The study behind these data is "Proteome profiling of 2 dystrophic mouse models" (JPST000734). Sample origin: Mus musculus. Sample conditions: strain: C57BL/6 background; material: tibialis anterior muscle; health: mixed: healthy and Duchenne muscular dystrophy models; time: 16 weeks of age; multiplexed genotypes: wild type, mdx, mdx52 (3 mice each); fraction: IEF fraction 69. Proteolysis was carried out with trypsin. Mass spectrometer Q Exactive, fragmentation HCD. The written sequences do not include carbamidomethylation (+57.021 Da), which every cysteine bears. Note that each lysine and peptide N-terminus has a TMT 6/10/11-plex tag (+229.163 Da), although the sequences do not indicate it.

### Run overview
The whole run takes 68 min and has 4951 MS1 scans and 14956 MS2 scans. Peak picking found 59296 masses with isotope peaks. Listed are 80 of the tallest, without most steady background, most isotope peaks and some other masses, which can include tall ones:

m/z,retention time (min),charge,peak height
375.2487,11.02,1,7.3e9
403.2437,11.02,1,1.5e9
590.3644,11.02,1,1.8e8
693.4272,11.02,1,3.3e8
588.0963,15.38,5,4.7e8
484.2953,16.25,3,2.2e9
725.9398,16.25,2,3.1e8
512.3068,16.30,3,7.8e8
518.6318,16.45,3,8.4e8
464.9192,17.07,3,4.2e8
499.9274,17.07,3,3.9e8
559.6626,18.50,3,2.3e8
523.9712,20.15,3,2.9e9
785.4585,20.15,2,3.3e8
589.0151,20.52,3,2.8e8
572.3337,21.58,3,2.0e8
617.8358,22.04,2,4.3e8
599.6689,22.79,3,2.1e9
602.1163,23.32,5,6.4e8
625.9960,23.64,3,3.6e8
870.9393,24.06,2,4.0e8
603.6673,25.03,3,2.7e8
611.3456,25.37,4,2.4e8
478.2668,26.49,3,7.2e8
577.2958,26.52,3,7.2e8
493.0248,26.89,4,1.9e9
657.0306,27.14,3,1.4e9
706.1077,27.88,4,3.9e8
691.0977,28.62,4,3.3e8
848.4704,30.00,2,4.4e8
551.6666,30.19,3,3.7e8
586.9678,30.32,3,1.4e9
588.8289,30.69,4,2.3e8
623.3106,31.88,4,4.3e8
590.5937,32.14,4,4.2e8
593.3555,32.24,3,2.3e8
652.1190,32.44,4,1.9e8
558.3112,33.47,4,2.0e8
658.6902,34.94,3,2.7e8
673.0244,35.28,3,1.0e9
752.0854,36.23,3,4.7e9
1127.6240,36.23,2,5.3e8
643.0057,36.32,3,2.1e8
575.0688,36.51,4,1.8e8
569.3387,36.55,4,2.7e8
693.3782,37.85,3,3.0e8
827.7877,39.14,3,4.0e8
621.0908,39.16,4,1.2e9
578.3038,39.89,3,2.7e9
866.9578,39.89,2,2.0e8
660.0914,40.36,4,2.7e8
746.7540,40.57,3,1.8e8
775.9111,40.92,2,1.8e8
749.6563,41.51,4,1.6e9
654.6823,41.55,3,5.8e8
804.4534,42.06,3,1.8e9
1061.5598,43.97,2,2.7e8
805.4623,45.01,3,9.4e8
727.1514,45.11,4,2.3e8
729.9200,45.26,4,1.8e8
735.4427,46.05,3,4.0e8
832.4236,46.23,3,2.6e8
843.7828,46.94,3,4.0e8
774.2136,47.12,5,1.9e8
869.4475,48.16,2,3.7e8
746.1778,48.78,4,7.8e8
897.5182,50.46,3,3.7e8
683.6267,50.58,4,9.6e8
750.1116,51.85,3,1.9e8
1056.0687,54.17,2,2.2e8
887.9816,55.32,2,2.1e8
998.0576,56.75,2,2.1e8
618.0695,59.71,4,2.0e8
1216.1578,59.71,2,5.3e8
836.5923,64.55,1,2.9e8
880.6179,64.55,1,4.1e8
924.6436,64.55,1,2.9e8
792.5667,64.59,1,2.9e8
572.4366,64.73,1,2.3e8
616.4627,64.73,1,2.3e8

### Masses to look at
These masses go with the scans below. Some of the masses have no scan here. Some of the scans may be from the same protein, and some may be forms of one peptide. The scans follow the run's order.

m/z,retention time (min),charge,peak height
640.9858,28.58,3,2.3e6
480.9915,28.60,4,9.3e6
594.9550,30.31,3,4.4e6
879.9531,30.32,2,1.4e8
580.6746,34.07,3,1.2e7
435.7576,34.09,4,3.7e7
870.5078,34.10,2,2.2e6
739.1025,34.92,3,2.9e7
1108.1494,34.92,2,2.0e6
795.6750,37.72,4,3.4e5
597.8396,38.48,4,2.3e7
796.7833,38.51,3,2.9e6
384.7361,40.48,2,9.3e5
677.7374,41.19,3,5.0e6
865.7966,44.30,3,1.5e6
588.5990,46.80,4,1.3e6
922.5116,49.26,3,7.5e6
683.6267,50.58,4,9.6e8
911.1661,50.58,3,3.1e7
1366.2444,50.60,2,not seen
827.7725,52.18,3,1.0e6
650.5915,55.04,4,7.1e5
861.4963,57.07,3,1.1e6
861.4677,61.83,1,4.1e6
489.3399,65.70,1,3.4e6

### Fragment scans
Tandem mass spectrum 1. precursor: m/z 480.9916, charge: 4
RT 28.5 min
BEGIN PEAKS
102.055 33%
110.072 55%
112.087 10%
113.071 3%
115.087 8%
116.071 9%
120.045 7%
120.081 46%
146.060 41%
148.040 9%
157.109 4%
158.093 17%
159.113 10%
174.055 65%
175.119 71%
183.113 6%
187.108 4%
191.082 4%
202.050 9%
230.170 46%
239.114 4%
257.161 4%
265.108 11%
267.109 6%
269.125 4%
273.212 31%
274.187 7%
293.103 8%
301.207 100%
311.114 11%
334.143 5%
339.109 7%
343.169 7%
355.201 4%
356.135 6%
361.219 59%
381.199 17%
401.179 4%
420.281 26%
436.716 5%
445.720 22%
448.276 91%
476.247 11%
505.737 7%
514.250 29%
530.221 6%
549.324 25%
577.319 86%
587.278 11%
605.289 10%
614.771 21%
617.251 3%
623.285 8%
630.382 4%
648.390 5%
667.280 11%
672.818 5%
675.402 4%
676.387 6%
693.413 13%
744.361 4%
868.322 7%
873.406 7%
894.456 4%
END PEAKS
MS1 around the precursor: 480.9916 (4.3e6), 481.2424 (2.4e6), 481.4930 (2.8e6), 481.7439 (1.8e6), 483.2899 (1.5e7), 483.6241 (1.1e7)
First choice: AFEVW(+31.99)HEREDSVR (90%)
Peaks accounted for:
102.055,immonium E
110.072,immonium H
112.087,immonium R-NH3
120.081,immonium F
157.109,y1-H2O+
158.093,y1-NH3+
159.113,internal SV-CO
175.119,y1+
187.108,internal SV
230.170,intact tag
239.114,internal HE-CO
257.161,y2-NH3+
267.109,internal HE
273.212,a1+
274.187,y2+
301.207,b1+
343.169,y8+++
356.135,internal W(+31.99)H
361.219,y3+
381.199,y6++
401.179,internal RED
420.281,a2+
436.716,y7-H2O++
445.720,y7++
448.276,b2+
476.247,y4+
505.737,y8-NH3++
514.250,y8++
530.221,internal ERED
549.324,a3+
577.319,b3+
587.278,y5-H2O+
605.289,y5+
614.771,y9-NH3++
623.285,y9++
648.390,a4+
672.818,y10++
676.387,b4+
744.361,y6-NH3+
873.406,y7-NH3+
894.456,b5+

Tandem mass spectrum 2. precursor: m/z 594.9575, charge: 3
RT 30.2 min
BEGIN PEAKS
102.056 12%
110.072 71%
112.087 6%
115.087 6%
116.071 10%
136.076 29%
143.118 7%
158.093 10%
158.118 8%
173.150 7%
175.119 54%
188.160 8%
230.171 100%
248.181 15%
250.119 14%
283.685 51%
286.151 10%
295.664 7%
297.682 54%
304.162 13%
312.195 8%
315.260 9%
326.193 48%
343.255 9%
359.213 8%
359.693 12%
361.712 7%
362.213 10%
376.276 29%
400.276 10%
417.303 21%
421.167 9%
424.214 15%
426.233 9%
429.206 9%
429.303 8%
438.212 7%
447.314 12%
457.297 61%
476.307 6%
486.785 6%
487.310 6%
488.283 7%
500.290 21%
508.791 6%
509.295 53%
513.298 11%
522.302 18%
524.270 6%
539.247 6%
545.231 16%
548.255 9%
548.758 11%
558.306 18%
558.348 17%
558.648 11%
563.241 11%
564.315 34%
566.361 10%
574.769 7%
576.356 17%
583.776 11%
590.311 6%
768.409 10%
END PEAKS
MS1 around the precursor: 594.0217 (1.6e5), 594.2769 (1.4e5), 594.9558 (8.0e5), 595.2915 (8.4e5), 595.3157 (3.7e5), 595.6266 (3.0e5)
First choice: IGGHGAEYGAEALER, carrying an aluminium ion in place of three protons (+23.958 Da) at an undetermined site (90%)
Peaks accounted for:
102.056,immonium E
110.072,immonium H
112.087,immonium R-NH3
136.076,immonium Y
158.093,y1-NH3+
175.119,y1+
230.171,intact tag
286.151,y2-H2O+
297.682,b4++
304.162,y2+
315.260,a1+
326.193,b5++
343.255,b1+
361.712,b6++
400.276,b2+
429.206,b7-H2O++
429.303,a3+
438.212,b7++
457.297,b3+
488.283,y4+
539.247,b9-H2O++
548.255,b9++
548.758,b9++ iso1
574.769,b10-H2O++
583.776,b10++

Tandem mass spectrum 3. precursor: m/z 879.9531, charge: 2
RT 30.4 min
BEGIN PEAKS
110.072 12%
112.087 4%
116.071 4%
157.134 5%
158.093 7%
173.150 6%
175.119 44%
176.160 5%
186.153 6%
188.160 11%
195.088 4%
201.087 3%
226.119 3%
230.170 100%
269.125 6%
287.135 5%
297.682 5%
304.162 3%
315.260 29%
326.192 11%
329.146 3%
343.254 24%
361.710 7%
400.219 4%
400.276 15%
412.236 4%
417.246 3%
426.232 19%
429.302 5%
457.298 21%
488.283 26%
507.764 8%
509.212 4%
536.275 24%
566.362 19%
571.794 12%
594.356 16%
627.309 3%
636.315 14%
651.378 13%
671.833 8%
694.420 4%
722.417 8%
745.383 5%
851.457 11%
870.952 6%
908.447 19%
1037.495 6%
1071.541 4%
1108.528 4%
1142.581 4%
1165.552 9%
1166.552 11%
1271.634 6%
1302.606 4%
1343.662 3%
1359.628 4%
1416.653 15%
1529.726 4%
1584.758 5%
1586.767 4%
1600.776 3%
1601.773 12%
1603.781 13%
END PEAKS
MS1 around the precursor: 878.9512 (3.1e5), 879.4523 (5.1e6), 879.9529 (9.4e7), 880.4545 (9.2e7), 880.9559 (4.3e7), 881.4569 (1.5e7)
Against scan 2, the neutral mass is about 23.96 Da lighter. The peaks in common include that scan's b1+, b2+, b3+, y1+, y2+ and y4+. Moved by the same mass, divided by the ion's charge: that scan's b7++ to 426.232, b9++ to 536.275, b10++ to 571.794.
First choice: IGGHGAEYGAEALER (99%)
Peaks accounted for:
110.072,immonium H
112.087,immonium R-NH3
158.093,y1-NH3+
175.119,y1+
195.088,internal GH
201.087,internal AE
230.170,intact tag
287.135,y2-NH3+
304.162,y2+
315.260,a1+
329.146,internal GAEA
343.254,b1+
400.219,y3-NH3+
400.276,b2+
417.246,y3+
426.232,b7++
429.302,a3+
457.298,b3+
488.283,y4+
507.764,b8++
536.275,b9++
566.362,a4+
571.794,b10++
594.356,b4+
627.309,b11-H2O++
636.315,b11++
651.378,b5+
671.833,b12++
694.420,a6+
722.417,b6+
745.383,y7+
851.457,b7+
870.952,parent-H2O++
908.447,y8+
1037.495,y9+
1071.541,b9+
1108.528,y10+
1142.581,b10+
1165.552,y11+
1166.552,y11+ iso1
1271.634,b11+
1302.606,y12+
1359.628,y13+
1416.653,y14+

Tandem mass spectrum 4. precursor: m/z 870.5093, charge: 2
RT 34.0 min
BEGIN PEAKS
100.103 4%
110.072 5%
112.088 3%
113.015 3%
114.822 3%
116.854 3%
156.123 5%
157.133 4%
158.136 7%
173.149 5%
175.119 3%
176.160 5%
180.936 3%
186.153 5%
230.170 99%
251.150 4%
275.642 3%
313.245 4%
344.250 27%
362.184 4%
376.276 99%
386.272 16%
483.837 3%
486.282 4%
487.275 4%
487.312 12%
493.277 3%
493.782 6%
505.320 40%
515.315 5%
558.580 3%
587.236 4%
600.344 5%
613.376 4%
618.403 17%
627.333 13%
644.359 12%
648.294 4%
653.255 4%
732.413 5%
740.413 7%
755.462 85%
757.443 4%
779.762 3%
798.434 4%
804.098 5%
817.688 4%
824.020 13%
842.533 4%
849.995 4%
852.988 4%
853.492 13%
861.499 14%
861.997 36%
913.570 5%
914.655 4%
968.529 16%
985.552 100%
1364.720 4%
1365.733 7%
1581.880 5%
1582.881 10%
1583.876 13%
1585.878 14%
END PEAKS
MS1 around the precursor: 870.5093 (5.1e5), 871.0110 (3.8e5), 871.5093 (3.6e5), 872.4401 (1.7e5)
First choice: REELLDHLEK (99%)
Peaks accounted for:
110.072,immonium H
112.088,immonium R-NH3
230.170,intact tag
251.150,internal HL
376.276,y1+
386.272,b1+
487.312,y2-H2O+
493.277,b6++
505.320,y2+
515.315,b2+
618.403,y3+
627.333,b3-NH3+
644.359,b3+
740.413,b4-NH3+
755.462,y4+
757.443,b4+
853.492,b5-NH3+
861.499,parent-H2O++
861.997,parent-NH3++
968.529,b6-NH3+
985.552,b6+

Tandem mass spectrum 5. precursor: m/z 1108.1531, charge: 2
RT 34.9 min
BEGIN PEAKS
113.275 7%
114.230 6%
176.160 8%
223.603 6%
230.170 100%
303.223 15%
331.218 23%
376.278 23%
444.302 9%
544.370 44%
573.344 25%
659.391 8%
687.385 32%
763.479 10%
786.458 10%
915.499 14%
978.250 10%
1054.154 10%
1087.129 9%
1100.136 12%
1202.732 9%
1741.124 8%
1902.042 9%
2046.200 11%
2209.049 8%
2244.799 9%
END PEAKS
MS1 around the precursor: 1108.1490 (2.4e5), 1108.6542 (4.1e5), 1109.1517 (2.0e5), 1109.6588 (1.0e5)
First choice: TLENVEVNGEKPAK (99%)
Peaks accounted for:
230.170,intact tag
303.223,a1+
331.218,b1+
376.278,y1+
444.302,b2+
544.370,y3+
573.344,b3+
659.391,a4+
687.385,b4+
786.458,b5+
915.499,b6+

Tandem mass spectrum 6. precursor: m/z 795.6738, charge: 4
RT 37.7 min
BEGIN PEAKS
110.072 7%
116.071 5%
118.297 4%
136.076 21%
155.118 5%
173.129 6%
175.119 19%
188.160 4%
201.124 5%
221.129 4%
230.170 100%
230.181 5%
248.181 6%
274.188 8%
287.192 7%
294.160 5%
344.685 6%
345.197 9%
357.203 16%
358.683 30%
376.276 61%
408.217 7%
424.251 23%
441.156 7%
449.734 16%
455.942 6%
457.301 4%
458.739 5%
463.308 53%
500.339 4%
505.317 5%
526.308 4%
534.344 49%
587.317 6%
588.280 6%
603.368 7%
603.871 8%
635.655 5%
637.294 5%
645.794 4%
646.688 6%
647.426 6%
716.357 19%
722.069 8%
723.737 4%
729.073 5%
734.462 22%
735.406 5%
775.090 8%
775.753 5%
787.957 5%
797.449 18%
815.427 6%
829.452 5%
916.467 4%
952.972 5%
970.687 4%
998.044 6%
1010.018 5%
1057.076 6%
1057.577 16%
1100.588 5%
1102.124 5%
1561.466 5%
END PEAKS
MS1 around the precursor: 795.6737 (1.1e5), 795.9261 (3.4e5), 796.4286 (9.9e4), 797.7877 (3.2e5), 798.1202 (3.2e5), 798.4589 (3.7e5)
First choice: GHYEVTGSDDEAGKLQGSGVSLASK (99%)
Peaks accounted for:
110.072,immonium H
136.076,immonium Y
173.129,internal VT-CO
201.124,internal VT
230.170,intact tag
287.192,b1+
294.160,b3++
358.683,b4++
376.276,y1+
408.217,b5++
424.251,b2+
449.734,b6-H2O++
458.739,b6++
463.308,y2+
534.344,y3+
587.317,b3+
588.280,b9++
635.655,b14+++
645.794,b10++
647.426,y4+
716.357,b4+
734.462,y5+
815.427,b5+
916.467,b6+
952.972,b14++

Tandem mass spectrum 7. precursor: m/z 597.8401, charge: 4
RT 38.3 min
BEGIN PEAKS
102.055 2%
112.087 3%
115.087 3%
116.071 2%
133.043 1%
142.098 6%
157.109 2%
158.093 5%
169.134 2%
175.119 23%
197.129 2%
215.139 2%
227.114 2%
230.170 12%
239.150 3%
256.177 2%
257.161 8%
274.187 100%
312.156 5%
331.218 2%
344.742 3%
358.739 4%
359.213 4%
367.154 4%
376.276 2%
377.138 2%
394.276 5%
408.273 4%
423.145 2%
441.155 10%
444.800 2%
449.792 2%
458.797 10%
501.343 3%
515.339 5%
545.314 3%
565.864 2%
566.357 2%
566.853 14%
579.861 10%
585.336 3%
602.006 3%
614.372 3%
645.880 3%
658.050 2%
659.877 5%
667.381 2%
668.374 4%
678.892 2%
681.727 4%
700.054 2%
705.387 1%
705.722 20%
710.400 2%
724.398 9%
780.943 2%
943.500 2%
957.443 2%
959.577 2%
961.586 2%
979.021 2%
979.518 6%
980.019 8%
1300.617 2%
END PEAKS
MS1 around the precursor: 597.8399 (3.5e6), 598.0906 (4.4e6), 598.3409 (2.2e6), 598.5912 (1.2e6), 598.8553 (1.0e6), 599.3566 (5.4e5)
First choice: EKVTLECELSRPVDVR (99%)
Peaks accounted for:
102.055,immonium E
112.087,immonium R-NH3
133.043,immonium C(cam)
157.109,y1-H2O+
158.093,y1-NH3+
169.134,internal PV-CO
175.119,y1+
197.129,internal PV
215.139,internal TL
230.170,intact tag
256.177,y2-H2O+
257.161,y2-NH3+
274.187,y2+
312.156,internal PVD
331.218,a1+
358.739,b2++
359.213,b1+
408.273,b3++
449.792,b4-H2O++
458.797,b4++
515.339,b5++
579.861,b6++
585.336,y5+
602.006,b11+++
659.877,b7++
667.381,b13+++
705.722,b14+++
724.398,b8++
780.943,b9++

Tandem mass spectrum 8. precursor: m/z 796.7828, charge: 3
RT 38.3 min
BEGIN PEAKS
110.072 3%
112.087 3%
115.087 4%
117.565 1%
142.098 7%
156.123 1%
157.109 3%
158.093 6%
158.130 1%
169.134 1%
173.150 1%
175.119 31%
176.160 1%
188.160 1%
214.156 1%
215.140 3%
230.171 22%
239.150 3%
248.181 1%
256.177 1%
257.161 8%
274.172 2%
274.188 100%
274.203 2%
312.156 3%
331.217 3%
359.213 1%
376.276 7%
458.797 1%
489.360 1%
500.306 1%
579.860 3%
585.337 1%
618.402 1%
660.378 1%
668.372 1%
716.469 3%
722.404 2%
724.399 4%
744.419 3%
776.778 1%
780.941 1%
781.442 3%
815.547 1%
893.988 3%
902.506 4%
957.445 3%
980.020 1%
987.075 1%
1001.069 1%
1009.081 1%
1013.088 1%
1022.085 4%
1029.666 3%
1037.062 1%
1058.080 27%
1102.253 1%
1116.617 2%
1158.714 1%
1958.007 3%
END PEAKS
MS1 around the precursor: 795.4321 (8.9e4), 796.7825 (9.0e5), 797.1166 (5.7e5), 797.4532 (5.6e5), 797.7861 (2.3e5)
Same neutral mass as scan 7, in a different charge state and at about the same time. Recurring here: that scan's b1+, b4++, b6++, b8++, b9++, y1+, y2+ and y5+.
First choice: EKVTLECELSRPVDVR (99%)
Peaks accounted for:
112.087,immonium R-NH3
157.109,y1-H2O+
158.093,y1-NH3+
175.119,y1+
215.140,internal TL
230.171,intact tag
256.177,y2-H2O+
257.161,y2-NH3+
274.188,y2+
312.156,internal PVD
331.217,a1+
359.213,b1+
458.797,b4++
579.860,b6++
585.337,y5+
716.469,b2+
724.399,b8++
780.941,b9++
815.547,b3+
893.988,b11-NH3++
902.506,b11++
1029.666,b5+
1058.080,b14++
1158.714,b6+

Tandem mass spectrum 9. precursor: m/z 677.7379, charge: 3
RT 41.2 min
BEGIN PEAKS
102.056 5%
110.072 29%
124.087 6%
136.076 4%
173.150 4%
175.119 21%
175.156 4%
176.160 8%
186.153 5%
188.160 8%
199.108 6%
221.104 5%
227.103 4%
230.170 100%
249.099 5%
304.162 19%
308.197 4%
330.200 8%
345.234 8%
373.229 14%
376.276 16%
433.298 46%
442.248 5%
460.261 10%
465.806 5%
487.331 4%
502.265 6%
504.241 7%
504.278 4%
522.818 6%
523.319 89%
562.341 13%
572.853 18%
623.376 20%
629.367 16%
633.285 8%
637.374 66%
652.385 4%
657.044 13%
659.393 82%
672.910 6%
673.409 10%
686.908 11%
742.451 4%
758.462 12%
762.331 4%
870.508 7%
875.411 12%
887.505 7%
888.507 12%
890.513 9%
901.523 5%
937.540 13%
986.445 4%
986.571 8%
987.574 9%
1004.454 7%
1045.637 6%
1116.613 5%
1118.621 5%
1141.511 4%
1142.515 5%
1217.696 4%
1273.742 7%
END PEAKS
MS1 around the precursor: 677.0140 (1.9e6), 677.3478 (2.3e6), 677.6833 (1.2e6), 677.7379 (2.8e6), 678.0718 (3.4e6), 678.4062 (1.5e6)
First choice: E(+14.02)SLKDVEVPEGK (90%)
Peaks accounted for:
102.056,immonium E
199.108,internal PE-CO
227.103,internal PE
230.170,intact tag
330.200,y4++
345.234,a1+
373.229,b1+
376.276,y1+
433.298,y2+
442.248,b2-H2O+
460.261,b2+
465.806,b4++
523.319,b5++
562.341,y3+
572.853,b6++
637.374,b7++
659.393,y4+
673.409,internal SLKD
686.908,b8++
758.462,y5+
887.505,y6+
986.571,y7+
987.574,y7+ iso1
1045.637,b5+
1273.742,b7+

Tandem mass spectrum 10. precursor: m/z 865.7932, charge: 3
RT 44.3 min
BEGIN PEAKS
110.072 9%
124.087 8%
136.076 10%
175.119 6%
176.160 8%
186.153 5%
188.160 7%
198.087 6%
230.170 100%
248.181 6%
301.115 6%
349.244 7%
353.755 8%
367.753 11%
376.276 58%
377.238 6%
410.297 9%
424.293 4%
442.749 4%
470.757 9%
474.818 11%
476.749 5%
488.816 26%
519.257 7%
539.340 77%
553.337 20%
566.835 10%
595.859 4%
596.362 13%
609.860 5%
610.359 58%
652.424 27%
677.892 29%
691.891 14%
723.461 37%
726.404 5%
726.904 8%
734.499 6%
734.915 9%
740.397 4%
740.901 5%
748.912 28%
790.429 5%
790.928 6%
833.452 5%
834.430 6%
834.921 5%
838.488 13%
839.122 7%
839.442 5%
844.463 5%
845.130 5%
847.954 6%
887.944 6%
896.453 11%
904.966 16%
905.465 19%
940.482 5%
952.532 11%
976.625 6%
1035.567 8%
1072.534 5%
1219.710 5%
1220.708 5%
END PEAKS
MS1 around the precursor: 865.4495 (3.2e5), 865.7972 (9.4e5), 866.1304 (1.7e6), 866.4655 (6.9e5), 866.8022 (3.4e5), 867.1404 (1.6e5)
First choice: FKLEENYNM(+15.99)NDALYK (90%)
Peaks accounted for:
136.076,immonium Y
230.170,intact tag
301.115,internal NDA
349.244,a1+
367.753,b2++
376.276,y1+
377.238,b1+
424.293,b3++
488.816,b4++
539.340,y2+
553.337,b5++
610.359,b6++
652.424,y3+
691.891,b7++
723.461,y4+
734.499,b2+
740.397,b8-NH3++
740.901,b8-NH3++ iso1
748.912,b8++
838.488,y5+
844.463,parent-CH4SO+++
952.532,y6+
976.625,b4+
1035.567,y7-CH4SO+
1219.710,b6+
1220.708,b6+ iso1

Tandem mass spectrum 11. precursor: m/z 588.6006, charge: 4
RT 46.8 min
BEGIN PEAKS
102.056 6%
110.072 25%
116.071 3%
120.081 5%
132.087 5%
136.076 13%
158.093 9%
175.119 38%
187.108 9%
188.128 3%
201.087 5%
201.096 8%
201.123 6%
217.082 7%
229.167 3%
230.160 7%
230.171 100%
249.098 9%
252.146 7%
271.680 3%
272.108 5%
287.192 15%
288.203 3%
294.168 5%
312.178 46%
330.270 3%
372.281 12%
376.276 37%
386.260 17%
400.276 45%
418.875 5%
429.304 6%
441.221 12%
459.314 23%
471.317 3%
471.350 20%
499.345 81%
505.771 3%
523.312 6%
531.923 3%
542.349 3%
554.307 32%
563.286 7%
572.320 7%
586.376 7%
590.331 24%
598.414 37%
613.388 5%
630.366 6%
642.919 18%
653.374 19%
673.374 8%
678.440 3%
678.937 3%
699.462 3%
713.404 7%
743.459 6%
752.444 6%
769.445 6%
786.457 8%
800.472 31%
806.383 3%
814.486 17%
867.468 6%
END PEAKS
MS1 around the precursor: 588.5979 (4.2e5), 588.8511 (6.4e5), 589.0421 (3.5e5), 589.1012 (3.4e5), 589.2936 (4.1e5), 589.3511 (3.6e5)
First choice: GLVVTDIKAEDVVLEHR (99%)
Peaks accounted for:
102.056,immonium E
110.072,immonium H
158.093,y1-NH3+
175.119,y1+
201.087,internal AE
201.123,internal VT
217.082,internal TD
230.171,intact tag
287.192,b1+
294.168,y2-H2O+
312.178,y2+
372.281,a2+
400.276,b2+
429.304,internal KA
441.221,y3+
471.350,a3+
499.345,b3+
554.307,y4+
586.376,internal DIK
598.414,b4+
642.919,b8++
653.374,y5+
673.374,internal KAED
678.440,b9++
678.937,b9++ iso1
699.462,b5+
752.444,y6+
769.445,y11++
800.472,b11++
814.486,b6+
867.468,y7+

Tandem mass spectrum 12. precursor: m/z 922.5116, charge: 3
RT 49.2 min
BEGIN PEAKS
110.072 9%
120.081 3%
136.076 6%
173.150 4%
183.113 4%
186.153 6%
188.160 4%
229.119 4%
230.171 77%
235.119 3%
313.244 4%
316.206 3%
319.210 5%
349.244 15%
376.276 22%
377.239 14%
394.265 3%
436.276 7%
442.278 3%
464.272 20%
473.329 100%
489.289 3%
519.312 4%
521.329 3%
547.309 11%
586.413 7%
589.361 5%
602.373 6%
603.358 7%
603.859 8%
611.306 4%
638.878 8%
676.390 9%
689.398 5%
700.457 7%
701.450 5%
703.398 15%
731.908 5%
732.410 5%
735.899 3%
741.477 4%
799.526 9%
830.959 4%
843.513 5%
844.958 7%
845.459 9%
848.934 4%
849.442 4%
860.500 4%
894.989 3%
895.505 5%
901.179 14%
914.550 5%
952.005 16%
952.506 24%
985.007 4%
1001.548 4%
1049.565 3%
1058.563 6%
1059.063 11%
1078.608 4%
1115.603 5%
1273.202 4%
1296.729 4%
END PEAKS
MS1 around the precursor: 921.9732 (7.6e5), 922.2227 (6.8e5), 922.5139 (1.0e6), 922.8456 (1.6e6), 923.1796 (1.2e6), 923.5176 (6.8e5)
First choice: FSM(+15.99)PGFKAEGPEVDVNLPK (99%)
Peaks accounted for:
120.081,immonium F
230.171,intact tag
349.244,a1+
376.276,y1+
377.239,b1+
436.276,a2+
464.272,b2+
473.329,y2+
547.309,b3-CH4SO+
586.413,y3+
611.306,b3+
700.457,y4+
799.526,y5+
901.179,parent-CH4SO+++
914.550,y6+
1296.729,y10+

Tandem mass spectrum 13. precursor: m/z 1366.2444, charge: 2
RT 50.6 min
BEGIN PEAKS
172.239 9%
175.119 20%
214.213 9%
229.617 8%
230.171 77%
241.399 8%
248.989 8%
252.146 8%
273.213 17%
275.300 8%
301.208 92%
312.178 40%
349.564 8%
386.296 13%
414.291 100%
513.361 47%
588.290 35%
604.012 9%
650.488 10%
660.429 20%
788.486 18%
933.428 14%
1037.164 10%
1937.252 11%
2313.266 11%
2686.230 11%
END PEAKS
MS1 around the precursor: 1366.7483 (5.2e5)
First choice: ALVFQPVTELKDQTDFEHR (90%)
Peaks accounted for:
175.119,y1+
230.171,intact tag
273.213,a1+
301.208,b1+
312.178,y2+
386.296,a2+
414.291,b2+
513.361,b3+
588.290,y4+
660.429,b4+
788.486,b5+

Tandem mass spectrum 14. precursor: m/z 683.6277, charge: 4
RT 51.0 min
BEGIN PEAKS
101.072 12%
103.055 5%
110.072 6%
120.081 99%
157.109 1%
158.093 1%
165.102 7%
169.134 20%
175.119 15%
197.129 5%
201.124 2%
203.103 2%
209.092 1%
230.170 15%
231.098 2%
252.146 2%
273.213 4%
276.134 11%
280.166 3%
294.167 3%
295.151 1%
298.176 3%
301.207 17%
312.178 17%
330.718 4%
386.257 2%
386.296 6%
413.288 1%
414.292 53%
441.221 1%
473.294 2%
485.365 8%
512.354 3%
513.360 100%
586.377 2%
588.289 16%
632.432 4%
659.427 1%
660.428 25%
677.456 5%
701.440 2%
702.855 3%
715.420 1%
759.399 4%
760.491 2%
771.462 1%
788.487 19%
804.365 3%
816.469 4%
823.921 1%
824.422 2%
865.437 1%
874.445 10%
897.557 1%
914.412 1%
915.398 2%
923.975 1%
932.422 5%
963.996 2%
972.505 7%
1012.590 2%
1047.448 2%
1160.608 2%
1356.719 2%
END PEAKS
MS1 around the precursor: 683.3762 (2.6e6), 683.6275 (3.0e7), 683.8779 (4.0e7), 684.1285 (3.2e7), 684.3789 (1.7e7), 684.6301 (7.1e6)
The same neutral mass as scan 13, in a different charge state and at about the same time. Shared peaks include that scan's b1+, b2+, b3+, b4+, b5+, y1+, y2+ and y4+.
First choice: ALVFQPVTELKDQTDFEHR (99%)
Peaks accounted for:
101.072,immonium Q
110.072,immonium H
120.081,immonium F
157.109,y1-H2O+
158.093,y1-NH3+
169.134,internal PV-CO
175.119,y1+
197.129,internal PV
201.124,internal VT
203.103,internal TE-CO
230.170,intact tag
231.098,internal TE
273.213,a1+
276.134,internal FQ
280.166,internal PVT-H2O
294.167,y2-H2O+
295.151,y2-NH3+
298.176,internal PVT
301.207,b1+
312.178,y2+
386.296,a2+
414.292,b2+
441.221,y3+
473.294,internal KD
485.365,a3+
513.360,b3+
586.377,internal LKD
588.289,y4+
632.432,a4+
660.428,b4+
701.440,internal TELK
702.855,y9++
715.420,internal ELKD
759.399,y10++
760.491,a5+
771.462,b5-NH3+
788.487,b5+
804.365,y6+
823.921,y11++
824.422,y11++ iso1
865.437,y12-H2O++
874.445,y12++
897.557,internal PVTELK
914.412,y7-H2O+
915.398,y7-NH3+
923.975,y13++
932.422,y7+
963.996,y14-NH3++
972.505,y14++
1047.448,y8+

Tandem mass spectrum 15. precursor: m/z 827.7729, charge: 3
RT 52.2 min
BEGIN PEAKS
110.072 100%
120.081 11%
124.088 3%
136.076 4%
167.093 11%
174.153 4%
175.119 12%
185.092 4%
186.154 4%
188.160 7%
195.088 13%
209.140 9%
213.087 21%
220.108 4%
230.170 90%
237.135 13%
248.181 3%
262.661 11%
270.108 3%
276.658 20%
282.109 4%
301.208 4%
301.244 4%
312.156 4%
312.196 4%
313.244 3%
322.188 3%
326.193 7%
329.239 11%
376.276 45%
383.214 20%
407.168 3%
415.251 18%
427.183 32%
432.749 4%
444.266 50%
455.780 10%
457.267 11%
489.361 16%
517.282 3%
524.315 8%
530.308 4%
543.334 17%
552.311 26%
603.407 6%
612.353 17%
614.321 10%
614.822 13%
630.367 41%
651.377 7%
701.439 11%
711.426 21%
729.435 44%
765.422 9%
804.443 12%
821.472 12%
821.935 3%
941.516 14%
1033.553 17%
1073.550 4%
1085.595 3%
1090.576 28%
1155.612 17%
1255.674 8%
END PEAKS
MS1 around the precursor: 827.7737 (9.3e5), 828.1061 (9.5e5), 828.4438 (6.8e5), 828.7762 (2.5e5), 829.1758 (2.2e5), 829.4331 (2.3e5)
First choice: VDVSVPDVDVHGPDW(+31.99)NLK (90%)
Peaks accounted for:
110.072,immonium H
167.093,internal HG-CO
185.092,internal PD-CO
195.088,internal HG
209.140,internal VH-CO
213.087,internal PD
230.170,intact tag
237.135,internal VH
270.108,internal GPD
301.244,a1+
312.156,internal VPD
329.239,b1+
376.276,y1+
407.168,internal HGPD
427.183,internal PDVD
444.266,b2+
489.361,y2+
517.282,y6++
543.334,b3+
603.407,y3+
612.353,b4-H2O+
614.321,y8++
614.822,y8++ iso1
630.367,b4+
701.439,a5+
711.426,b5-H2O+
729.435,b5+
804.443,y4-NH3+
821.472,y4+
941.516,b7+
1033.553,y6+
1073.550,y7-NH3+
1090.576,y7+
1155.612,b9+

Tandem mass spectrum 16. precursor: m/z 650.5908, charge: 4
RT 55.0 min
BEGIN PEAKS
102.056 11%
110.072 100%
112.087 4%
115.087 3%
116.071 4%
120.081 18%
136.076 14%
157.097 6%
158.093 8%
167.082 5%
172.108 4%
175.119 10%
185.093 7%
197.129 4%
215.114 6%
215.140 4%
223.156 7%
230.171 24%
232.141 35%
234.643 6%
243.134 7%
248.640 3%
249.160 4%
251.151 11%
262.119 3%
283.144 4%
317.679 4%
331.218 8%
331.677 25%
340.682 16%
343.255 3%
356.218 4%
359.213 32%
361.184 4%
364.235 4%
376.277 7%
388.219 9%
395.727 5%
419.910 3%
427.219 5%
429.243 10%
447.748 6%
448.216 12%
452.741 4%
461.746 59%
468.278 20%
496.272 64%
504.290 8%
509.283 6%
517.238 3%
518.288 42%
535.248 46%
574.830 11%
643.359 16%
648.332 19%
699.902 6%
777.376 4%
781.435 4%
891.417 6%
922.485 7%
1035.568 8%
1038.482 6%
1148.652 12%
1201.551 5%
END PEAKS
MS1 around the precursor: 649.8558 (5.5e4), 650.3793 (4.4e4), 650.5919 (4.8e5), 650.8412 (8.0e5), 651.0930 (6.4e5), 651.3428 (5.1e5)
First choice: EHPSLELLHLYFNELSSEGR (99%)
Peaks accounted for:
102.056,immonium E
110.072,immonium H
112.087,immonium R-NH3
120.081,immonium F
136.076,immonium Y
157.097,internal PS-CO
158.093,y1-NH3+
167.082,internal PS-H2O
175.119,y1+
185.093,internal PS
215.114,y2-NH3+
215.140,internal LE-CO
223.156,internal LH-CO
230.171,intact tag
232.141,y2+
243.134,internal LE
248.640,b2++
251.151,internal LH
262.119,internal FN
331.218,a1+
331.677,b4-H2O++
340.682,b4++
356.218,internal LEL
359.213,b1+
361.184,y3+
364.235,internal LLH
388.219,b5-H2O++
427.219,internal PSLE
429.243,b9+++
448.216,y4+
452.741,b6-H2O++
461.746,b6++
468.278,a2+
496.272,b2+
509.283,b7-H2O++
517.238,y5-H2O+
518.288,b7++
535.248,y5+
574.830,b8++
643.359,b9++
648.332,y6+
699.902,b10++
777.376,y7+
781.435,b11++
891.417,y8+
922.485,b6+
1035.568,b7+
1038.482,y9+
1148.652,b8+
1201.551,y10+

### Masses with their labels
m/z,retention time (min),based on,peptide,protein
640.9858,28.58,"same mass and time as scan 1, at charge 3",AFEVW(+31.99)HEREDSVR,Obscn
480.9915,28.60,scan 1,AFEVW(+31.99)HEREDSVR,Obscn
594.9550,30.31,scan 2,"IGGHGAEYGAEALER and an aluminium ion in place of three protons (+23.958 Da), position not fixed by the fragments",Hba (or a close relative)
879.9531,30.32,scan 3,IGGHGAEYGAEALER,Hba (or a close relative)
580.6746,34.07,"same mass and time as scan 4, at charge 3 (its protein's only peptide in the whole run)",REELLDHLEK,Tmod1 (rests on one peptide)
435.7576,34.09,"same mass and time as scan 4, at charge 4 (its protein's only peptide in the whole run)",REELLDHLEK,Tmod1 (rests on one peptide)
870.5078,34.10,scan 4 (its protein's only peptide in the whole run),REELLDHLEK,Tmod1 (rests on one peptide)
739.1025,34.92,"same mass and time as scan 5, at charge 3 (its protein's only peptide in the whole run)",TLENVEVNGEKPAK,Ppid (rests on one peptide)
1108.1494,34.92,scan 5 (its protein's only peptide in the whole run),TLENVEVNGEKPAK,Ppid (rests on one peptide)
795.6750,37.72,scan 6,GHYEVTGSDDEAGKLQGSGVSLASK,Ahnak
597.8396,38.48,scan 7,EKVTLECELSRPVDVR,Obscn
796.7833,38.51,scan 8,EKVTLECELSRPVDVR,Obscn
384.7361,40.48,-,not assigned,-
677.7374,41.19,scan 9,E(+14.02)SLKDVEVPEGK,Obscn
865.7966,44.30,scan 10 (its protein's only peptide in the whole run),FKLEENYNM(+15.99)NDALYK,Serpinb6 (rests on one peptide)
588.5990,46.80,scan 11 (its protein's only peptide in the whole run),GLVVTDIKAEDVVLEHR,Chid1 (rests on one peptide)
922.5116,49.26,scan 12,FSM(+15.99)PGFKAEGPEVDVNLPK,Ahnak
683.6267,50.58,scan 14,ALVFQPVTELKDQTDFEHR,Pfkm
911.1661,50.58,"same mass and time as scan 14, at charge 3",ALVFQPVTELKDQTDFEHR,Pfkm
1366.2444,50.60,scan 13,ALVFQPVTELKDQTDFEHR,Pfkm
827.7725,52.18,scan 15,VDVSVPDVDVHGPDW(+31.99)NLK,Ahnak
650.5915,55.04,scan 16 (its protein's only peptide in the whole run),EHPSLELLHLYFNELSSEGR,Nlrx1 (rests on one peptide)
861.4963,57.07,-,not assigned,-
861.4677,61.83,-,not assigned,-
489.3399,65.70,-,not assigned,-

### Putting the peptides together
- Scans 1, 7, 8 and 9: 3 peptides of Obscurin (Obscn, A2AAJ9). These scans cover residues 2614-2629, 3621-3632 and 6917-6929 of its 8886 residues.
- Scans 6, 12 and 15: 3 peptides of AHNAK nucleoprotein (Ahnak, E9Q616). These scans cover residues 979-996, 1385-1403 and 5600-5624 of its 5656 residues.